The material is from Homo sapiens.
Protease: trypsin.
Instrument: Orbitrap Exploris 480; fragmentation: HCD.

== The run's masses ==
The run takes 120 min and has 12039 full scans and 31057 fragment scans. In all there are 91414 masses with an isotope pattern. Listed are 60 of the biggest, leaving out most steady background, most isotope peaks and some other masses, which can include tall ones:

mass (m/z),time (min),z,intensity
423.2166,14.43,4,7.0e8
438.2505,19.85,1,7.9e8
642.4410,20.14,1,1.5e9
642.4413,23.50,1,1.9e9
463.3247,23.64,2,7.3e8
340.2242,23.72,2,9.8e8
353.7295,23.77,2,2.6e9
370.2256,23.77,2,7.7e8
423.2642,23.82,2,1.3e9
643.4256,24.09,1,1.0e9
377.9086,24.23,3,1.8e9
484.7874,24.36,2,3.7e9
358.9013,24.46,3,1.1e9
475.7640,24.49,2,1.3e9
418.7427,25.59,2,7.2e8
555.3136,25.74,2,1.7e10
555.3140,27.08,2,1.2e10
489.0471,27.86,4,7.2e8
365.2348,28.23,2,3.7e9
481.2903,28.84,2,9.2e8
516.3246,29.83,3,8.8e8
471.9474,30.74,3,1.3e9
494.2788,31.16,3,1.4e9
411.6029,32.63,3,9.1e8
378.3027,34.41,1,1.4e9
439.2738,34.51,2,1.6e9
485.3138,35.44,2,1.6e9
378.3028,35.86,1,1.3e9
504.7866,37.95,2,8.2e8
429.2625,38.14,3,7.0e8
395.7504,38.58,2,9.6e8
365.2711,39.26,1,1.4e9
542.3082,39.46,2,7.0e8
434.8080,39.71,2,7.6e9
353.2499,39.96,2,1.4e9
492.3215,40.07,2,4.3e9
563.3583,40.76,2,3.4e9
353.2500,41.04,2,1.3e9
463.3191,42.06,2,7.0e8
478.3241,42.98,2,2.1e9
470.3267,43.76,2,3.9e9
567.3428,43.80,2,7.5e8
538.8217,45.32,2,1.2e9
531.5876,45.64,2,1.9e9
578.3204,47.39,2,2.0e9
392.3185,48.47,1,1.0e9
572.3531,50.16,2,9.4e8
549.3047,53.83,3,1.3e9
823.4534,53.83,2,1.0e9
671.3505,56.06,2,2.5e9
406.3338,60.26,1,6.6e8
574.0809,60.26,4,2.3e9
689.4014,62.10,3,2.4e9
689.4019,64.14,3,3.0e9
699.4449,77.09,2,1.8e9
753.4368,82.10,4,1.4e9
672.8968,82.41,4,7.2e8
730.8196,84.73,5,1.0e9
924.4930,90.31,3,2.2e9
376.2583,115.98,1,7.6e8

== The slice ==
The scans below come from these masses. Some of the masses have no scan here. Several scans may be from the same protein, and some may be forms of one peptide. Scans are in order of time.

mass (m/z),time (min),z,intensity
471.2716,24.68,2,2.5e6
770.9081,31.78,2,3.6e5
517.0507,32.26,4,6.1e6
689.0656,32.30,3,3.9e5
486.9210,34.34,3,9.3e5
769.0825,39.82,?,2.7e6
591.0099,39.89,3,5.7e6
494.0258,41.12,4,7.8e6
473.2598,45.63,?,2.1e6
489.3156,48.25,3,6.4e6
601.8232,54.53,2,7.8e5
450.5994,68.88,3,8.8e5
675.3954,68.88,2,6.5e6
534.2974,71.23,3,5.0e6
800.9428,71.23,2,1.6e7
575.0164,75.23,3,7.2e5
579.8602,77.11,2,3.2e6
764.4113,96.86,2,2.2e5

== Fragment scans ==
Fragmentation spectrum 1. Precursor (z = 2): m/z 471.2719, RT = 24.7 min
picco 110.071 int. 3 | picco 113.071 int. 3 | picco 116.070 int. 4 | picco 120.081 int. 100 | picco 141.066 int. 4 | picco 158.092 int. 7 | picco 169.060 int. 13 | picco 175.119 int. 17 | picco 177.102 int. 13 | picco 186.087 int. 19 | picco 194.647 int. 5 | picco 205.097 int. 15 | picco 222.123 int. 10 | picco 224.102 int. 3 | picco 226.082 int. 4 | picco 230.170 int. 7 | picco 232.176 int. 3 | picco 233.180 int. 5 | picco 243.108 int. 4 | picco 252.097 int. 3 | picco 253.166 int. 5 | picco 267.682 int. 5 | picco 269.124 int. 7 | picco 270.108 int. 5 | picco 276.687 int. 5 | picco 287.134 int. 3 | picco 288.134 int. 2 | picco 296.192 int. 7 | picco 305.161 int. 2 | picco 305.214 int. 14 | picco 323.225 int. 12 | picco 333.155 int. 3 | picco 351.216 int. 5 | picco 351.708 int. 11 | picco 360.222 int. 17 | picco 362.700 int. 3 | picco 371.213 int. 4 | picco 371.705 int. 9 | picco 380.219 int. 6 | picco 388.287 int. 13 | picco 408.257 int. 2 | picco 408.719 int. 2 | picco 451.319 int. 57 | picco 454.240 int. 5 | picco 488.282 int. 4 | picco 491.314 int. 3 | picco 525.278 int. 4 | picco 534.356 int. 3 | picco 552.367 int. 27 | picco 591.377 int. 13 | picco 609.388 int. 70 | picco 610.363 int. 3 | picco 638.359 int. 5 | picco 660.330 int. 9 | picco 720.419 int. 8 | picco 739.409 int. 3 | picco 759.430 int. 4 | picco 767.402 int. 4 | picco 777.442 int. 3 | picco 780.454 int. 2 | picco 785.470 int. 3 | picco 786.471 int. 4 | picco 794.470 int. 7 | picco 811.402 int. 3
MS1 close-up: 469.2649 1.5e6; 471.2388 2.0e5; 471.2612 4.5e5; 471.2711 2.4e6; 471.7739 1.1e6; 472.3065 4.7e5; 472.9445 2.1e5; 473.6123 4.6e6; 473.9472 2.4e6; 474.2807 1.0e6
Top candidate: GFAGGTK[+304.2071]
Match probability: 85%
Alternative assignments: none of these, probability 15%
Labelled peaks:
| m/z | ion |
|---|---|
| 451.319 | y1 |
| 552.367 | y2 |
| 609.388 | y3 |
| 205.097 | b2 |
| 333.155 | b4 |
| 534.356 | y2-H2O |
| 591.377 | y3-H2O |
| 720.419 | y5-NH3 |
| 360.222 | y5-H2O 2+ |
| 177.102 | a2 |
| 305.161 | a4 |
| 186.087 | internal AGG |
| 287.134 | internal AGGT |
| 120.081 | immonium F |
| 305.214 | tag ion |

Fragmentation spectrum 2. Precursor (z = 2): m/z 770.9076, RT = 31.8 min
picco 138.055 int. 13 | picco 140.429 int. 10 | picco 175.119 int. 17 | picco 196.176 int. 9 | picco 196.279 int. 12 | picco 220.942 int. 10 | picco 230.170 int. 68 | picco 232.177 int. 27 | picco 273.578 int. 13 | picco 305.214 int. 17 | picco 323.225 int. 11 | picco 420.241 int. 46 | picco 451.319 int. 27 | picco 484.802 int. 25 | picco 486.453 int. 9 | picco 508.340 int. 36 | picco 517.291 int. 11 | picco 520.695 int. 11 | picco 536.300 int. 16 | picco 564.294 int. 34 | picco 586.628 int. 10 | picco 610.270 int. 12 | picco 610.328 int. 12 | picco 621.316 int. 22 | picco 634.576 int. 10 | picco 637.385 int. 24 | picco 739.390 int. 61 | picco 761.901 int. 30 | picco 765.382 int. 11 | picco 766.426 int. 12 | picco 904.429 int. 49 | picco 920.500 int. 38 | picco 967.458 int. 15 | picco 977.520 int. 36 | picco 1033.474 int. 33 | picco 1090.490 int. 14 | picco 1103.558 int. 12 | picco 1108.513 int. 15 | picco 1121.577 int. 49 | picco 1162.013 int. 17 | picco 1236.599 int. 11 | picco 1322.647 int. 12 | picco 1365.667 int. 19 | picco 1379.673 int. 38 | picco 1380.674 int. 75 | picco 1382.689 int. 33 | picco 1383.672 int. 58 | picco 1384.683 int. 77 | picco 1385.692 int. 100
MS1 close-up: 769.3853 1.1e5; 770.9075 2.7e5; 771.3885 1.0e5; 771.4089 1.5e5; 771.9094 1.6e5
Top candidate: [+304.2071]-DGSGPGEEGK[+304.2071]
Match probability: 99%
Labelled peaks:
| m/z | ion |
|---|---|
| 451.319 | y1 |
| 508.340 | y2 |
| 637.385 | y3 |
| 766.426 | y4 |
| 920.500 | y6 |
| 977.520 | y7 |
| 1121.577 | y9 |
| 420.241 | b1 |
| 564.294 | b3 |
| 621.316 | b4 |
| 904.429 | b7 |
| 1033.474 | b8 |
| 1090.490 | b9 |
| 1103.558 | y9-H2O |
| 536.300 | a3 |
| 761.901 | prec-H2O 2+ |
| 305.214 | tag ion |

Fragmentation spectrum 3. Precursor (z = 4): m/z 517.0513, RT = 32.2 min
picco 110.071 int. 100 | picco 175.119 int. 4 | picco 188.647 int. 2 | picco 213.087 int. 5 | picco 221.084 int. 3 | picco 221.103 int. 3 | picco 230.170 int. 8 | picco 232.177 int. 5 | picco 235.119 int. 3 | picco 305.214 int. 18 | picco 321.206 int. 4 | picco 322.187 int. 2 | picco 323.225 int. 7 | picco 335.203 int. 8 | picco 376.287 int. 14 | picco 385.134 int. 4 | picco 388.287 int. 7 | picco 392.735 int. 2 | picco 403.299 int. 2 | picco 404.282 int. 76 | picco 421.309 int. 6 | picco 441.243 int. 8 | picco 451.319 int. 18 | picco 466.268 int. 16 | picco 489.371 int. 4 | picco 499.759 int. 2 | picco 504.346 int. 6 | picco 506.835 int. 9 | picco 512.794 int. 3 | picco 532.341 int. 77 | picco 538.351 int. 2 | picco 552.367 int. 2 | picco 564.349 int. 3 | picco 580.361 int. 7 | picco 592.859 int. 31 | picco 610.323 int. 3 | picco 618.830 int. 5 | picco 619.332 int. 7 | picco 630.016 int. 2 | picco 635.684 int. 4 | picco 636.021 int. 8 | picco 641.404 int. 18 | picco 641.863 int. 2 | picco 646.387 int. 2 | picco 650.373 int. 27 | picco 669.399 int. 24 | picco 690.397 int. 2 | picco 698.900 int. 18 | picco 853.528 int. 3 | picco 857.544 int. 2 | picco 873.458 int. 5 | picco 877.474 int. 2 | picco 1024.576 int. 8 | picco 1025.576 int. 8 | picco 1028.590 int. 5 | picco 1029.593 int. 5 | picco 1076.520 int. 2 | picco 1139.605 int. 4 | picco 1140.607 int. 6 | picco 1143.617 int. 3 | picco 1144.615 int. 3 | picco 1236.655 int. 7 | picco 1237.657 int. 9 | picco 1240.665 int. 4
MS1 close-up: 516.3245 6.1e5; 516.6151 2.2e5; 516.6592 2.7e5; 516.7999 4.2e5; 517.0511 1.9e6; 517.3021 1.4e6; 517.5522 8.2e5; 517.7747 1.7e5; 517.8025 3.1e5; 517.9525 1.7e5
Top candidate: [+304.2071]-VQHPN[+0.9840]GN[+0.9840]K[+304.2071]EK[+304.2071]
Match probability: 99%
Labelled peaks:
| m/z | ion |
|---|---|
| 451.319 | y1 |
| 580.361 | y2 |
| 506.835 | y3 2+ |
| 564.349 | y4 2+ |
| 592.859 | y5 2+ |
| 650.373 | y6 2+ |
| 698.900 | y7 2+ |
| 466.268 | y7 3+ |
| 404.282 | b1 |
| 532.341 | b2 |
| 669.399 | b3 |
| 335.203 | b3 2+ |
| 441.243 | b5 2+ |
| 641.863 | y6-NH3 2+ |
| 376.287 | a1 |
| 504.346 | a2 |
| 641.404 | a3 |
| 512.794 | prec-NH3 4+ |
| 213.087 | internal PN[+0.9840] |
| 235.119 | internal HP |
| 385.134 | internal PN[+0.9840]GN[+0.9840] |
| 110.071 | immonium H |
| 305.214 | tag ion |

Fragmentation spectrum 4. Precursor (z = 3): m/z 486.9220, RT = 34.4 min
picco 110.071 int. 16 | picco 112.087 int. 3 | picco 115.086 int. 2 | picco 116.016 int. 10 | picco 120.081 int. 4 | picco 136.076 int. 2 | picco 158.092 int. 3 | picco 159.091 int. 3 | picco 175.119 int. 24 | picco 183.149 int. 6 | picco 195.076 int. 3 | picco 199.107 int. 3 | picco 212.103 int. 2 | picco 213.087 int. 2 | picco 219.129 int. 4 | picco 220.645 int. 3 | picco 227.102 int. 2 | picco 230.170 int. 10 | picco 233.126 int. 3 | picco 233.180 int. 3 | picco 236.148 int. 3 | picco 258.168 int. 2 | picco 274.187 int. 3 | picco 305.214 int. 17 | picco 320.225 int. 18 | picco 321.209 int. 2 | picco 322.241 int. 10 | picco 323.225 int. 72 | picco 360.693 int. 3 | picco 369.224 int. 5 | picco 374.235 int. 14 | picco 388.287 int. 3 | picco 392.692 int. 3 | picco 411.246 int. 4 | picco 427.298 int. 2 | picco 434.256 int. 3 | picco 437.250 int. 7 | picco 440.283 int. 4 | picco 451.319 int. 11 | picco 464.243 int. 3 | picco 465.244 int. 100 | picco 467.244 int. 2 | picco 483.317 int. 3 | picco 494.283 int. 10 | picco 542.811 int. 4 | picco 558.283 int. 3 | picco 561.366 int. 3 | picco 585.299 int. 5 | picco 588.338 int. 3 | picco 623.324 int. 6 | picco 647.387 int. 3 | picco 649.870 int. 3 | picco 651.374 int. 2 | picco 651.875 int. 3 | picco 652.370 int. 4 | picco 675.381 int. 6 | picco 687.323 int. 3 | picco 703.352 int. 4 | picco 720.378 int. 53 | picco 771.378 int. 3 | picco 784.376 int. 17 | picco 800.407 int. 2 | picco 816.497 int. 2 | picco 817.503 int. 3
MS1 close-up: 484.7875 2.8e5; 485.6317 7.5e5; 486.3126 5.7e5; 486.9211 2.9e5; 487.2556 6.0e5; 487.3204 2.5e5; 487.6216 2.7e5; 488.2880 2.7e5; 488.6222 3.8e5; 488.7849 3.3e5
Top candidate: [+304.2071]-C[+57.0215]PLPEM[+15.9949]HVR
Match probability: 95%
Labelled peaks:
| m/z | ion |
|---|---|
| 175.119 | y1 |
| 274.187 | y2 |
| 411.246 | y3 |
| 558.283 | y4 |
| 687.323 | y5 |
| 784.376 | y6 |
| 392.692 | y6 2+ |
| 465.244 | b1 |
| 675.381 | b3 |
| 158.092 | y1-NH3 |
| 494.283 | y4-CH4SO |
| 623.324 | y5-CH4SO |
| 720.378 | y6-CH4SO |
| 360.693 | y6-CH4SO 2+ |
| 437.250 | a1 |
| 647.387 | a3 |
| 110.071 | immonium H |
| 112.087 | immonium R-NH3 |
| 305.214 | tag ion |

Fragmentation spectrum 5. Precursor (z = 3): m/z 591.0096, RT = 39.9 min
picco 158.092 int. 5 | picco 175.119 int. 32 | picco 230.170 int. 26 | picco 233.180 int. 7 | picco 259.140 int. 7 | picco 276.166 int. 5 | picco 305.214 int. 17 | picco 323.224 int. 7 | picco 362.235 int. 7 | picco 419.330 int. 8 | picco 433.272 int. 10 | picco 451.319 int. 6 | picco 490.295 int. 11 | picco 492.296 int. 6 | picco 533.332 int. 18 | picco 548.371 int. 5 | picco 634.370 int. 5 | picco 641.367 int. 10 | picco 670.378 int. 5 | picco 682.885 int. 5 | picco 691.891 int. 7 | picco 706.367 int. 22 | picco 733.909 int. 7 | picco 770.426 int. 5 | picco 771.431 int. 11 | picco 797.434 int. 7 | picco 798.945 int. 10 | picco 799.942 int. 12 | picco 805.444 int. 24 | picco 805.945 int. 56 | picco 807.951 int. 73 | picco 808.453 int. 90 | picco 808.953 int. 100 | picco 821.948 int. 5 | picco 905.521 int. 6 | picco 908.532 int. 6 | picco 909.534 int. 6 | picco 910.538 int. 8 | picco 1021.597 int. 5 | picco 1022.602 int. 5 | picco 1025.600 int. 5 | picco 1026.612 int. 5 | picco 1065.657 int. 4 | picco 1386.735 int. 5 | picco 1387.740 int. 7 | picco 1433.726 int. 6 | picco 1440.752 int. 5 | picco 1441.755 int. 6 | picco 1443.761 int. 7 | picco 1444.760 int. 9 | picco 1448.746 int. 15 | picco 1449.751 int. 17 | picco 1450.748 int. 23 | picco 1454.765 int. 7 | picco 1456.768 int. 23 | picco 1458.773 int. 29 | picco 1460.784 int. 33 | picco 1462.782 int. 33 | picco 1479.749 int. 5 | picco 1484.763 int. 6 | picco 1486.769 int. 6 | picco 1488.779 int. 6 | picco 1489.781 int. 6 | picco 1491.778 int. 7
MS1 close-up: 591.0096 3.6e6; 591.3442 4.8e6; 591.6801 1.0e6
Top candidate: [+304.2071]-GAGTDE[+14.0157]K[+304.2071]TLTR
Match probability: 85%
Alternative assignments: none of these, probability 15%
Labelled peaks:
| m/z | ion |
|---|---|
| 175.119 | y1 |
| 276.166 | y2 |
| 1065.657 | y6 |
| 533.332 | y6 2+ |
| 362.235 | b1 |
| 433.272 | b2 |
| 490.295 | b3 |
| 706.367 | b5 |
| 641.367 | b7 2+ |
| 691.891 | b8 2+ |
| 158.092 | y1-NH3 |
| 259.140 | y2-NH3 |
| 682.885 | b8-H2O 2+ |
| 305.214 | tag ion |

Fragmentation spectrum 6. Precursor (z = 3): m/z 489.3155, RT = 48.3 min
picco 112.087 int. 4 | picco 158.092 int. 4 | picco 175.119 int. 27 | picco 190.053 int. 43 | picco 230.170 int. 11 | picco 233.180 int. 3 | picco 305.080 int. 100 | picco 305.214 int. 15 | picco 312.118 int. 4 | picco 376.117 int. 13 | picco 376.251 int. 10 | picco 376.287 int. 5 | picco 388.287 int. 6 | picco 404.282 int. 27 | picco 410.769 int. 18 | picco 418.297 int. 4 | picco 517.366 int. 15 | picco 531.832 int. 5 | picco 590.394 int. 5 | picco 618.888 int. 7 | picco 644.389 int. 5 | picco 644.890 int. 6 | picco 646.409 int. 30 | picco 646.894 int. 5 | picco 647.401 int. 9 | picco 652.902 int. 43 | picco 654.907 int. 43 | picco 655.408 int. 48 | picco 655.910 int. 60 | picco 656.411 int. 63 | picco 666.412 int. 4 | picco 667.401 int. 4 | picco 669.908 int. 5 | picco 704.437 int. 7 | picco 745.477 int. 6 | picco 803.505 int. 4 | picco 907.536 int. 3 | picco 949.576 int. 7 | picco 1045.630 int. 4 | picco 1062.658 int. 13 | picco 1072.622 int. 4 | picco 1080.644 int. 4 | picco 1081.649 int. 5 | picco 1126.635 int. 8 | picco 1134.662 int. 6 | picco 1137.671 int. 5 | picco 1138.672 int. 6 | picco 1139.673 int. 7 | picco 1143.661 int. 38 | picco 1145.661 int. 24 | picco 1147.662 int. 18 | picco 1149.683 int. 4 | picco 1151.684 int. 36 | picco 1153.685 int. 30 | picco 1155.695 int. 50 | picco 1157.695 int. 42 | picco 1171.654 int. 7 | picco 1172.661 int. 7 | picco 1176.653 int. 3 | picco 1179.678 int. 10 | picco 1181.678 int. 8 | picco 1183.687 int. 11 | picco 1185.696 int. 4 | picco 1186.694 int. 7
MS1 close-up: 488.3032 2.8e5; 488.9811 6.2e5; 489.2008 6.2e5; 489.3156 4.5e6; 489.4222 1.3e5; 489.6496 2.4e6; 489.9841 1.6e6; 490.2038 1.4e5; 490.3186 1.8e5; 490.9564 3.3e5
Top candidate: [+304.2071]-VIENVK[+304.2071]R
Match probability: 85%
Alternative assignments: none of these, probability 15%
Labelled peaks:
| m/z | ion |
|---|---|
| 175.119 | y1 |
| 410.769 | y4 2+ |
| 949.576 | y5 |
| 1062.658 | y6 |
| 531.832 | y6 2+ |
| 404.282 | b1 |
| 517.366 | b2 |
| 646.409 | b3 |
| 158.092 | y1-NH3 |
| 590.394 | y2-NH3 |
| 803.505 | y4-NH3 |
| 1045.630 | y6-NH3 |
| 376.287 | a1 |
| 112.087 | immonium R-NH3 |
| 305.214 | tag ion |

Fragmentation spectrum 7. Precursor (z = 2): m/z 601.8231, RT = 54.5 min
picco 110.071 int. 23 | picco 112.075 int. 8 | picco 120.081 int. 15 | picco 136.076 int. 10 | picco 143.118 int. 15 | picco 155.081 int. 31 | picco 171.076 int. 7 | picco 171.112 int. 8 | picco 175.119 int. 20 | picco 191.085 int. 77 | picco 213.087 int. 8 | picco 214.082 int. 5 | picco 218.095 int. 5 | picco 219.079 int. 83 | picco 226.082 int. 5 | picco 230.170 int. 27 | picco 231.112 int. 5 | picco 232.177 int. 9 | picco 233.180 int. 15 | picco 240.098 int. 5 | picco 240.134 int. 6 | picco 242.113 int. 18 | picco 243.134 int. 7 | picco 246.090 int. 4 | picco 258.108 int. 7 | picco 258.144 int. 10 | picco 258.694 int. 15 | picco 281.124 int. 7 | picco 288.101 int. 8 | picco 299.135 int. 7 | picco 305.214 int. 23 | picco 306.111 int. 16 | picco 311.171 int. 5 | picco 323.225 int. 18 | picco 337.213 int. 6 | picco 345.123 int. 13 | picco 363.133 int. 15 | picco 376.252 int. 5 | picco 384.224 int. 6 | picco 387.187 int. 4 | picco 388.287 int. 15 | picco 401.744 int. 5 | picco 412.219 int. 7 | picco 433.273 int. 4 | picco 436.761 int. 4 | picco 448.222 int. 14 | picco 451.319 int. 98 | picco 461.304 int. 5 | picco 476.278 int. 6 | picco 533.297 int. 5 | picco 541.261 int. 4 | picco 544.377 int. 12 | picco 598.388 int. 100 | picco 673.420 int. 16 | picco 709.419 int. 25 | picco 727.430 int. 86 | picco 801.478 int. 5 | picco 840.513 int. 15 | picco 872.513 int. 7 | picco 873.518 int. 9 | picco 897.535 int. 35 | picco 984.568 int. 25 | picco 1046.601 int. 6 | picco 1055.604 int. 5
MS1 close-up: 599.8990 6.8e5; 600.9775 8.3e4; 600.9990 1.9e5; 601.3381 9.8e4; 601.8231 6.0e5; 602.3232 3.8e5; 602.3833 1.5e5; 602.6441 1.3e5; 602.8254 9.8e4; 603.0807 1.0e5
Top candidate: M[+15.9949]ASGLEFK[+304.2071]
Match probability: 99%
Labelled peaks:
| m/z | ion |
|---|---|
| 451.319 | y1 |
| 598.388 | y2 |
| 727.430 | y3 |
| 840.513 | y4 |
| 897.535 | y5 |
| 984.568 | y6 |
| 1055.604 | y7 |
| 219.079 | b2 |
| 306.111 | b3 |
| 363.133 | b4 |
| 709.419 | y3-H2O |
| 155.081 | b2-CH4SO |
| 242.113 | b3-CH4SO |
| 288.101 | b3-H2O |
| 299.135 | b4-CH4SO |
| 345.123 | b4-H2O |
| 412.219 | b5-CH4SO |
| 541.261 | b6-CH4SO |
| 191.085 | a2 |
| 143.118 | internal GL-CO |
| 171.112 | internal GL |
| 240.134 | internal SGL-H2O |
| 243.134 | internal LE |
| 258.144 | internal SGL |
| 387.187 | internal SGLE |
| 120.081 | immonium F |
| 305.214 | tag ion |

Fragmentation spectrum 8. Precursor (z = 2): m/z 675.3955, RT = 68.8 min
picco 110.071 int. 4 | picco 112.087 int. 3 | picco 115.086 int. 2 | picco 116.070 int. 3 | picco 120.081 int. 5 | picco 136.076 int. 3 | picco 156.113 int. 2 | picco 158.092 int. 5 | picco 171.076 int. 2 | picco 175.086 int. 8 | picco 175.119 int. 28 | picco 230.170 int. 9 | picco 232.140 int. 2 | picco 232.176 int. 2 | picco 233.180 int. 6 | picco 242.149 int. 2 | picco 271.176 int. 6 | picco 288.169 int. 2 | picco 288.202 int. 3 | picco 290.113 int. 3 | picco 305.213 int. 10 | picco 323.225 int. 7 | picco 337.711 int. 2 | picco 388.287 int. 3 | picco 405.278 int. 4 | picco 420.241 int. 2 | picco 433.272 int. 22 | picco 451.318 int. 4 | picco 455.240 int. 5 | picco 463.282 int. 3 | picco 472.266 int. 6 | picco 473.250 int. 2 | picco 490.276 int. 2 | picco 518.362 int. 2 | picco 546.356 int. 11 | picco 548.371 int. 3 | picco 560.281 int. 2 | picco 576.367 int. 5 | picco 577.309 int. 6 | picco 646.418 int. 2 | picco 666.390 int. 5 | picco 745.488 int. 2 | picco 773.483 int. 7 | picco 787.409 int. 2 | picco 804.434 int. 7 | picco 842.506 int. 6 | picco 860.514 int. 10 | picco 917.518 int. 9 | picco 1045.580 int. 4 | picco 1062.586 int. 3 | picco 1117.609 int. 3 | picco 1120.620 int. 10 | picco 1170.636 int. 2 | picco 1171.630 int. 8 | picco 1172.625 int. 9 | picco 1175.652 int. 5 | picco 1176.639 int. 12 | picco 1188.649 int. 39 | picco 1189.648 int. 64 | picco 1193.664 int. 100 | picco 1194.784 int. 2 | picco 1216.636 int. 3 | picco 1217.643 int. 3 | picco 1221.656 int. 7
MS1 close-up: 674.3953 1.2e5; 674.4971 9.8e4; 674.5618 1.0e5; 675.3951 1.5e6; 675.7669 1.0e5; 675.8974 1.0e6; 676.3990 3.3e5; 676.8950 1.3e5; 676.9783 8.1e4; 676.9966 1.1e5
Top candidate: [+304.2071]-QIQVSW[+15.9949]LR
Match probability: 90%
Labelled peaks:
| m/z | ion |
|---|---|
| 175.119 | y1 |
| 288.202 | y2 |
| 490.276 | y3 |
| 577.309 | y4 |
| 804.434 | y6 |
| 917.518 | y7 |
| 433.272 | b1 |
| 546.356 | b2 |
| 773.483 | b4 |
| 860.514 | b5 |
| 1062.586 | b6 |
| 158.092 | y1-NH3 |
| 271.176 | y2-NH3 |
| 472.266 | y3-H2O |
| 473.250 | y3-NH3 |
| 560.281 | y4-NH3 |
| 787.409 | y6-NH3 |
| 842.506 | b5-H2O |
| 405.278 | a1 |
| 518.362 | a2 |
| 646.418 | a3 |
| 745.488 | a4 |
| 666.390 | prec-H2O 2+ |
| 112.087 | immonium R-NH3 |
| 305.213 | tag ion |

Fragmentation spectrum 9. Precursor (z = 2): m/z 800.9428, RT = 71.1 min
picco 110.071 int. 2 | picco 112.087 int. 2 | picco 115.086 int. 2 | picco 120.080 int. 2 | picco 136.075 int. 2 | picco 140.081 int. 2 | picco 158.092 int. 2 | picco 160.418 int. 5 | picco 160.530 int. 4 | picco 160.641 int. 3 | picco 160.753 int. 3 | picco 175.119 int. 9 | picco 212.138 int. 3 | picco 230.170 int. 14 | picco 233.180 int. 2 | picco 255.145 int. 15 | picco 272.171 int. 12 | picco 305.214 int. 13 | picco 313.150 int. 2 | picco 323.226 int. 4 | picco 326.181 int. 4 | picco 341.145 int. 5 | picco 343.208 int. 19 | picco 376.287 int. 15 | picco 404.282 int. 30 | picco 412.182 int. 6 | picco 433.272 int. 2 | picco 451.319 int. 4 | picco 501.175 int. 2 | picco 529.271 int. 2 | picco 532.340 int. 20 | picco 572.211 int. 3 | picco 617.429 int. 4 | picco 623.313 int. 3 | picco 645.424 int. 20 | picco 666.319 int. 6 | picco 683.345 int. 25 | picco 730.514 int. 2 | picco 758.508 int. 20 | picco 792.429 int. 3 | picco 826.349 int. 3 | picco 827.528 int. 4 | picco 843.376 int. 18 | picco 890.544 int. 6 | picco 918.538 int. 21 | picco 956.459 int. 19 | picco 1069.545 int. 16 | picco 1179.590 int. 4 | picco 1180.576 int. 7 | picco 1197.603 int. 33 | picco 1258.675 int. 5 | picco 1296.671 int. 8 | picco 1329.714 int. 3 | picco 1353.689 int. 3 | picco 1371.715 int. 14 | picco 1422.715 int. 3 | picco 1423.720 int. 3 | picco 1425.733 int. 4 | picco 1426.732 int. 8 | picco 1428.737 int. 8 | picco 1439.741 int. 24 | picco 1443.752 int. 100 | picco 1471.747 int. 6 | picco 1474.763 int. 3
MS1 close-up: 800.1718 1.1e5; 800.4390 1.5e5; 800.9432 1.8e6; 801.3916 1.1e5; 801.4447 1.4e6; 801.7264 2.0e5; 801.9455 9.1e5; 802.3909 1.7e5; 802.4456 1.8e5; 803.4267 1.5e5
Top candidate: [+304.2071]-VQLLC[+57.0215]PGGEAPR
Match probability: 99%
Labelled peaks:
| m/z | ion |
|---|---|
| 175.119 | y1 |
| 272.171 | y2 |
| 343.208 | y3 |
| 529.271 | y5 |
| 683.345 | y7 |
| 843.376 | y8 |
| 956.459 | y9 |
| 1069.545 | y10 |
| 1197.603 | y11 |
| 404.282 | b1 |
| 532.340 | b2 |
| 645.424 | b3 |
| 758.508 | b4 |
| 918.538 | b5 |
| 1258.675 | b9 |
| 1329.714 | b10 |
| 158.092 | y1-NH3 |
| 255.145 | y2-NH3 |
| 326.181 | y3-NH3 |
| 666.319 | y7-NH3 |
| 826.349 | y8-NH3 |
| 1179.590 | y11-H2O |
| 1180.576 | y11-NH3 |
| 376.287 | a1 |
| 617.429 | a3 |
| 730.514 | a4 |
| 890.544 | a5 |
| 792.429 | prec-NH3 2+ |
| 341.145 | internal PGGE |
| 412.182 | internal PGGEA |
| 112.087 | immonium R-NH3 |
| 305.214 | tag ion |

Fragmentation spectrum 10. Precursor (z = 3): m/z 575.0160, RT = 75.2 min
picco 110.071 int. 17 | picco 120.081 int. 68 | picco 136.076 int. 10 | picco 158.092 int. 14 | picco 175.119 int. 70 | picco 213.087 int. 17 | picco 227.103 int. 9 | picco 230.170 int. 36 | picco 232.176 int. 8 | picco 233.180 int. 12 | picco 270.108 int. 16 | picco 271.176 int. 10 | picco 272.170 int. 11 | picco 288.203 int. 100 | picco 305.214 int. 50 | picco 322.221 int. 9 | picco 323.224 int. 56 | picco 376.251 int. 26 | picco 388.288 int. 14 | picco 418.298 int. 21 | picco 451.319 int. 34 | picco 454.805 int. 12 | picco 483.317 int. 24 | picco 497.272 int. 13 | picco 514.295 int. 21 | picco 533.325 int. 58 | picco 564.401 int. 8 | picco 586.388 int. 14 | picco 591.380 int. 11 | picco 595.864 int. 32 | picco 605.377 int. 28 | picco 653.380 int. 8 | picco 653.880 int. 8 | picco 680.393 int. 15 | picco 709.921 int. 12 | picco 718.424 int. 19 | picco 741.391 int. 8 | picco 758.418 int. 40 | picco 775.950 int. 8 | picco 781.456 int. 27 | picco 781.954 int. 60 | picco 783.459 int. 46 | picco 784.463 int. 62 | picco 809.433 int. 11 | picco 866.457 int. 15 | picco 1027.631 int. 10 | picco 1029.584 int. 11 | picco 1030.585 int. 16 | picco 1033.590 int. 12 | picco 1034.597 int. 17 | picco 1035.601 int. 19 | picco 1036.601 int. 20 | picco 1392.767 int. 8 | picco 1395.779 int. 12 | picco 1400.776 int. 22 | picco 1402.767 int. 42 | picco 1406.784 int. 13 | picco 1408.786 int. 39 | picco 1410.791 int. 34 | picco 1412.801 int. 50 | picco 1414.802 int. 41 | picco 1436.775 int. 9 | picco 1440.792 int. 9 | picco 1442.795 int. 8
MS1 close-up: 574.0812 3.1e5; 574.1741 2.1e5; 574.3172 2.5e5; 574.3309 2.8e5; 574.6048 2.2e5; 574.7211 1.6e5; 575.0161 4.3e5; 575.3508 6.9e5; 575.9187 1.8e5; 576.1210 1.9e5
Top candidate: [+304.2071]-LDK[+304.2071]PFPELR
Match probability: 99%
Labelled peaks:
| m/z | ion |
|---|---|
| 175.119 | y1 |
| 288.203 | y2 |
| 514.295 | y4 |
| 758.418 | y6 |
| 595.864 | y7 2+ |
| 653.380 | y8 2+ |
| 418.298 | b1 |
| 533.325 | b2 |
| 483.317 | b3 2+ |
| 605.377 | b5 2+ |
| 718.424 | b7 2+ |
| 158.092 | y1-NH3 |
| 271.176 | y2-NH3 |
| 497.272 | y4-NH3 |
| 741.391 | y6-NH3 |
| 120.081 | immonium F |
| 305.214 | tag ion |
| 653.880 | y8 2+ 13C |

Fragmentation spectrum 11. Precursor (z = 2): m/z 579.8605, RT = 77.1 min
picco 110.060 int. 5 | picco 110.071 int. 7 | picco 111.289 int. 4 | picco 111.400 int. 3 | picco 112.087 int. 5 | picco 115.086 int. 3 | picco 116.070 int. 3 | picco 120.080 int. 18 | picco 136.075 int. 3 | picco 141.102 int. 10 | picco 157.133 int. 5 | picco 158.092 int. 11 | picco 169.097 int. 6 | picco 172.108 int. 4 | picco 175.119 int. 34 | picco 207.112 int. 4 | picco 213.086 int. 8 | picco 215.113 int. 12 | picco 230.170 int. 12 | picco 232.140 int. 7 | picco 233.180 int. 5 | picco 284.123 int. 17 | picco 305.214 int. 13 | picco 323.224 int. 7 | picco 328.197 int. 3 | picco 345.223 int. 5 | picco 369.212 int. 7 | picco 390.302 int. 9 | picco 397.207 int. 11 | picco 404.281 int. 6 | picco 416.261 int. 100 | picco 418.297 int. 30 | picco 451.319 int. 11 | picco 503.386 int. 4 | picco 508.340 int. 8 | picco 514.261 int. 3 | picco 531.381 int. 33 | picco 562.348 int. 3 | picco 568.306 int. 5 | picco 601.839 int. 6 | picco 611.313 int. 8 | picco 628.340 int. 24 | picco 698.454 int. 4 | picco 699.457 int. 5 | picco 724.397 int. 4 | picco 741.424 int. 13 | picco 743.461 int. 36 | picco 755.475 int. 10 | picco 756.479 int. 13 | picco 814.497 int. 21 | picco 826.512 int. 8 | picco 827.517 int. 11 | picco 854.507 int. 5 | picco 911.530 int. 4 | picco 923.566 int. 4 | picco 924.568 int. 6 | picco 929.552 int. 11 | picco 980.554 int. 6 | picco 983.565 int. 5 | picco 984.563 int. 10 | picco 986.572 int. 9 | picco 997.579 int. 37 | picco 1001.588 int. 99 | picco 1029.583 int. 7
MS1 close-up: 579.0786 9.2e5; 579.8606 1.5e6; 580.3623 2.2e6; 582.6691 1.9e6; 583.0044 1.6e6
Top candidate: [+304.2071]-LLPN[+0.9840]AIGR
Match probability: 99%
Labelled peaks:
| m/z | ion |
|---|---|
| 175.119 | y1 |
| 232.140 | y2 |
| 345.223 | y3 |
| 416.261 | y4 |
| 628.340 | y6 |
| 741.424 | y7 |
| 418.297 | b1 |
| 531.381 | b2 |
| 743.461 | b4 |
| 814.497 | b5 |
| 158.092 | y1-NH3 |
| 215.113 | y2-NH3 |
| 328.197 | y3-NH3 |
| 514.261 | y5-NH3 |
| 611.313 | y6-NH3 |
| 724.397 | y7-NH3 |
| 390.302 | a1 |
| 503.386 | a2 |
| 213.086 | internal PN[+0.9840] |
| 284.123 | internal PN[+0.9840]A |
| 397.207 | internal LPN[+0.9840]A |
| 112.087 | immonium R-NH3 |
| 305.214 | tag ion |

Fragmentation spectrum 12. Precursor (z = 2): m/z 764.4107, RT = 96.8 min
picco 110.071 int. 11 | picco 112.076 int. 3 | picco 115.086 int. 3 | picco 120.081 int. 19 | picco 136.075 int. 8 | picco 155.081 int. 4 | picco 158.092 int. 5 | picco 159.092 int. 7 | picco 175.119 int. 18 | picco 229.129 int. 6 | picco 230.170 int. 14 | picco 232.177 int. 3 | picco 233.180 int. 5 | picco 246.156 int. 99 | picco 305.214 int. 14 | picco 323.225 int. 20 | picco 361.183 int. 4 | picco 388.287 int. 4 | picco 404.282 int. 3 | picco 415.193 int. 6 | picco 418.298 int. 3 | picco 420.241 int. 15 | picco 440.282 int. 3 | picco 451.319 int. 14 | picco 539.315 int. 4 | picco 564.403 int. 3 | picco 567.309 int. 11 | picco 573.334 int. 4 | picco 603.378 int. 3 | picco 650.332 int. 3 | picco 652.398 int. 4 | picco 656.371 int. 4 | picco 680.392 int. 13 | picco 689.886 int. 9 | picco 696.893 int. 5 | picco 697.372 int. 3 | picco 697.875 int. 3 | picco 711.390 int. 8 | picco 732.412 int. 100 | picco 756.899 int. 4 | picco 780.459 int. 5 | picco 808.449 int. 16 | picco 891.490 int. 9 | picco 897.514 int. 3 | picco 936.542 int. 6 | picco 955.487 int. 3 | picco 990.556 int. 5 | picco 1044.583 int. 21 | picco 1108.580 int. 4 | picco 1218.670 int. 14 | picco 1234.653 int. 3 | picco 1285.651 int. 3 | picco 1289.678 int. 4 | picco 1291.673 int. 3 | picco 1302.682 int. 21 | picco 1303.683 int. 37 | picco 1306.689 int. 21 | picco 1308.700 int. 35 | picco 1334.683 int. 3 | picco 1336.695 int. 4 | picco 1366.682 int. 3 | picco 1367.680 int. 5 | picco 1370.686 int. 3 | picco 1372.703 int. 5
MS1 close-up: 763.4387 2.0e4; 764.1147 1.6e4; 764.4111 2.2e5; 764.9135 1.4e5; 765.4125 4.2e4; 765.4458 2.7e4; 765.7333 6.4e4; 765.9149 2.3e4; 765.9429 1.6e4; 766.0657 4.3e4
Top candidate: [+304.2071]-DFLQM[+15.9949]VLDAR
Match probability: 99%
Labelled peaks:
| m/z | ion |
|---|---|
| 175.119 | y1 |
| 246.156 | y2 |
| 361.183 | y3 |
| 573.334 | y5 |
| 1108.580 | y9 |
| 420.241 | b1 |
| 567.309 | b2 |
| 680.392 | b3 |
| 808.449 | b4 |
| 955.487 | b5 |
| 158.092 | y1-NH3 |
| 229.129 | y2-NH3 |
| 656.371 | y6-CH4SO |
| 897.514 | y8-CH4SO |
| 1044.583 | y9-CH4SO |
| 891.490 | b5-CH4SO |
| 990.556 | b6-CH4SO |
| 1218.670 | b8-CH4SO |
| 539.315 | a2 |
| 652.398 | a3 |
| 780.459 | a4 |
| 732.412 | prec-CH4SO 2+ |
| 120.081 | immonium F |
| 305.214 | tag ion |

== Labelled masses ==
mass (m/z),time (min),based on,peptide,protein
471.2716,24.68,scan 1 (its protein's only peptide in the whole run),GFAGGTK[+304.2071],TFIP11 (rests on one peptide)
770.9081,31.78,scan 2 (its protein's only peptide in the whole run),[+304.2071]-DGSGPGEEGK[+304.2071],EXOC8 (rests on one peptide)
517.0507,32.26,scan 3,[+304.2071]-VQHPN[+0.9840]GN[+0.9840]K[+304.2071]EK[+304.2071],IGHM
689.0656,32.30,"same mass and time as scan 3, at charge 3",[+304.2071]-VQHPN[+0.9840]GN[+0.9840]K[+304.2071]EK[+304.2071],IGHM
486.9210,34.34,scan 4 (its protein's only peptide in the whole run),[+304.2071]-C[+57.0215]PLPEM[+15.9949]HVR,FCMR (rests on one peptide)
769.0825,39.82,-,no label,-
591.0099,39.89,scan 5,[+304.2071]-GAGTDE[+14.0157]K[+304.2071]TLTR,ANXA6
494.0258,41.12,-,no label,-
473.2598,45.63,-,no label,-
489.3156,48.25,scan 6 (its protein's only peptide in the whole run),[+304.2071]-VIENVK[+304.2071]R,ZSWIM8 (rests on one peptide)
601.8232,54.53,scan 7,M[+15.9949]ASGLEFK[+304.2071],TBXAS1
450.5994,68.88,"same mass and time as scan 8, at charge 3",[+304.2071]-QIQVSW[+15.9949]LR,IGHM
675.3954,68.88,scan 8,[+304.2071]-QIQVSW[+15.9949]LR,IGHM
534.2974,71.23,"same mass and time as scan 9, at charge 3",[+304.2071]-VQLLC[+57.0215]PGGEAPR,SOST
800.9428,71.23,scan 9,[+304.2071]-VQLLC[+57.0215]PGGEAPR,SOST
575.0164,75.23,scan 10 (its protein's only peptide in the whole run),[+304.2071]-LDK[+304.2071]PFPELR,NAE1 (rests on one peptide)
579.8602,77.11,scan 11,[+304.2071]-LLPN[+0.9840]AIGR,SOST
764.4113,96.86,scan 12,[+304.2071]-DFLQM[+15.9949]VLDAR,TBXAS1

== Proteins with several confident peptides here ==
- Scans 3 and 8: 2 peptides of Immunoglobulin heavy constant mu (IGHM, P01871). These scans cover residues 90-99 and 143-150 of its 474 residues.
- Scans 7 and 12: 2 peptides of Thromboxane-A synthase (TBXAS1, P24557). These scans cover residues 111-118 and 277-286 of its 533 residues.
- Scans 9 and 11: 2 peptides of Sclerostin (SOST, Q9BQB4). These scans cover residues 114-121 and 144-155 of its 213 residues.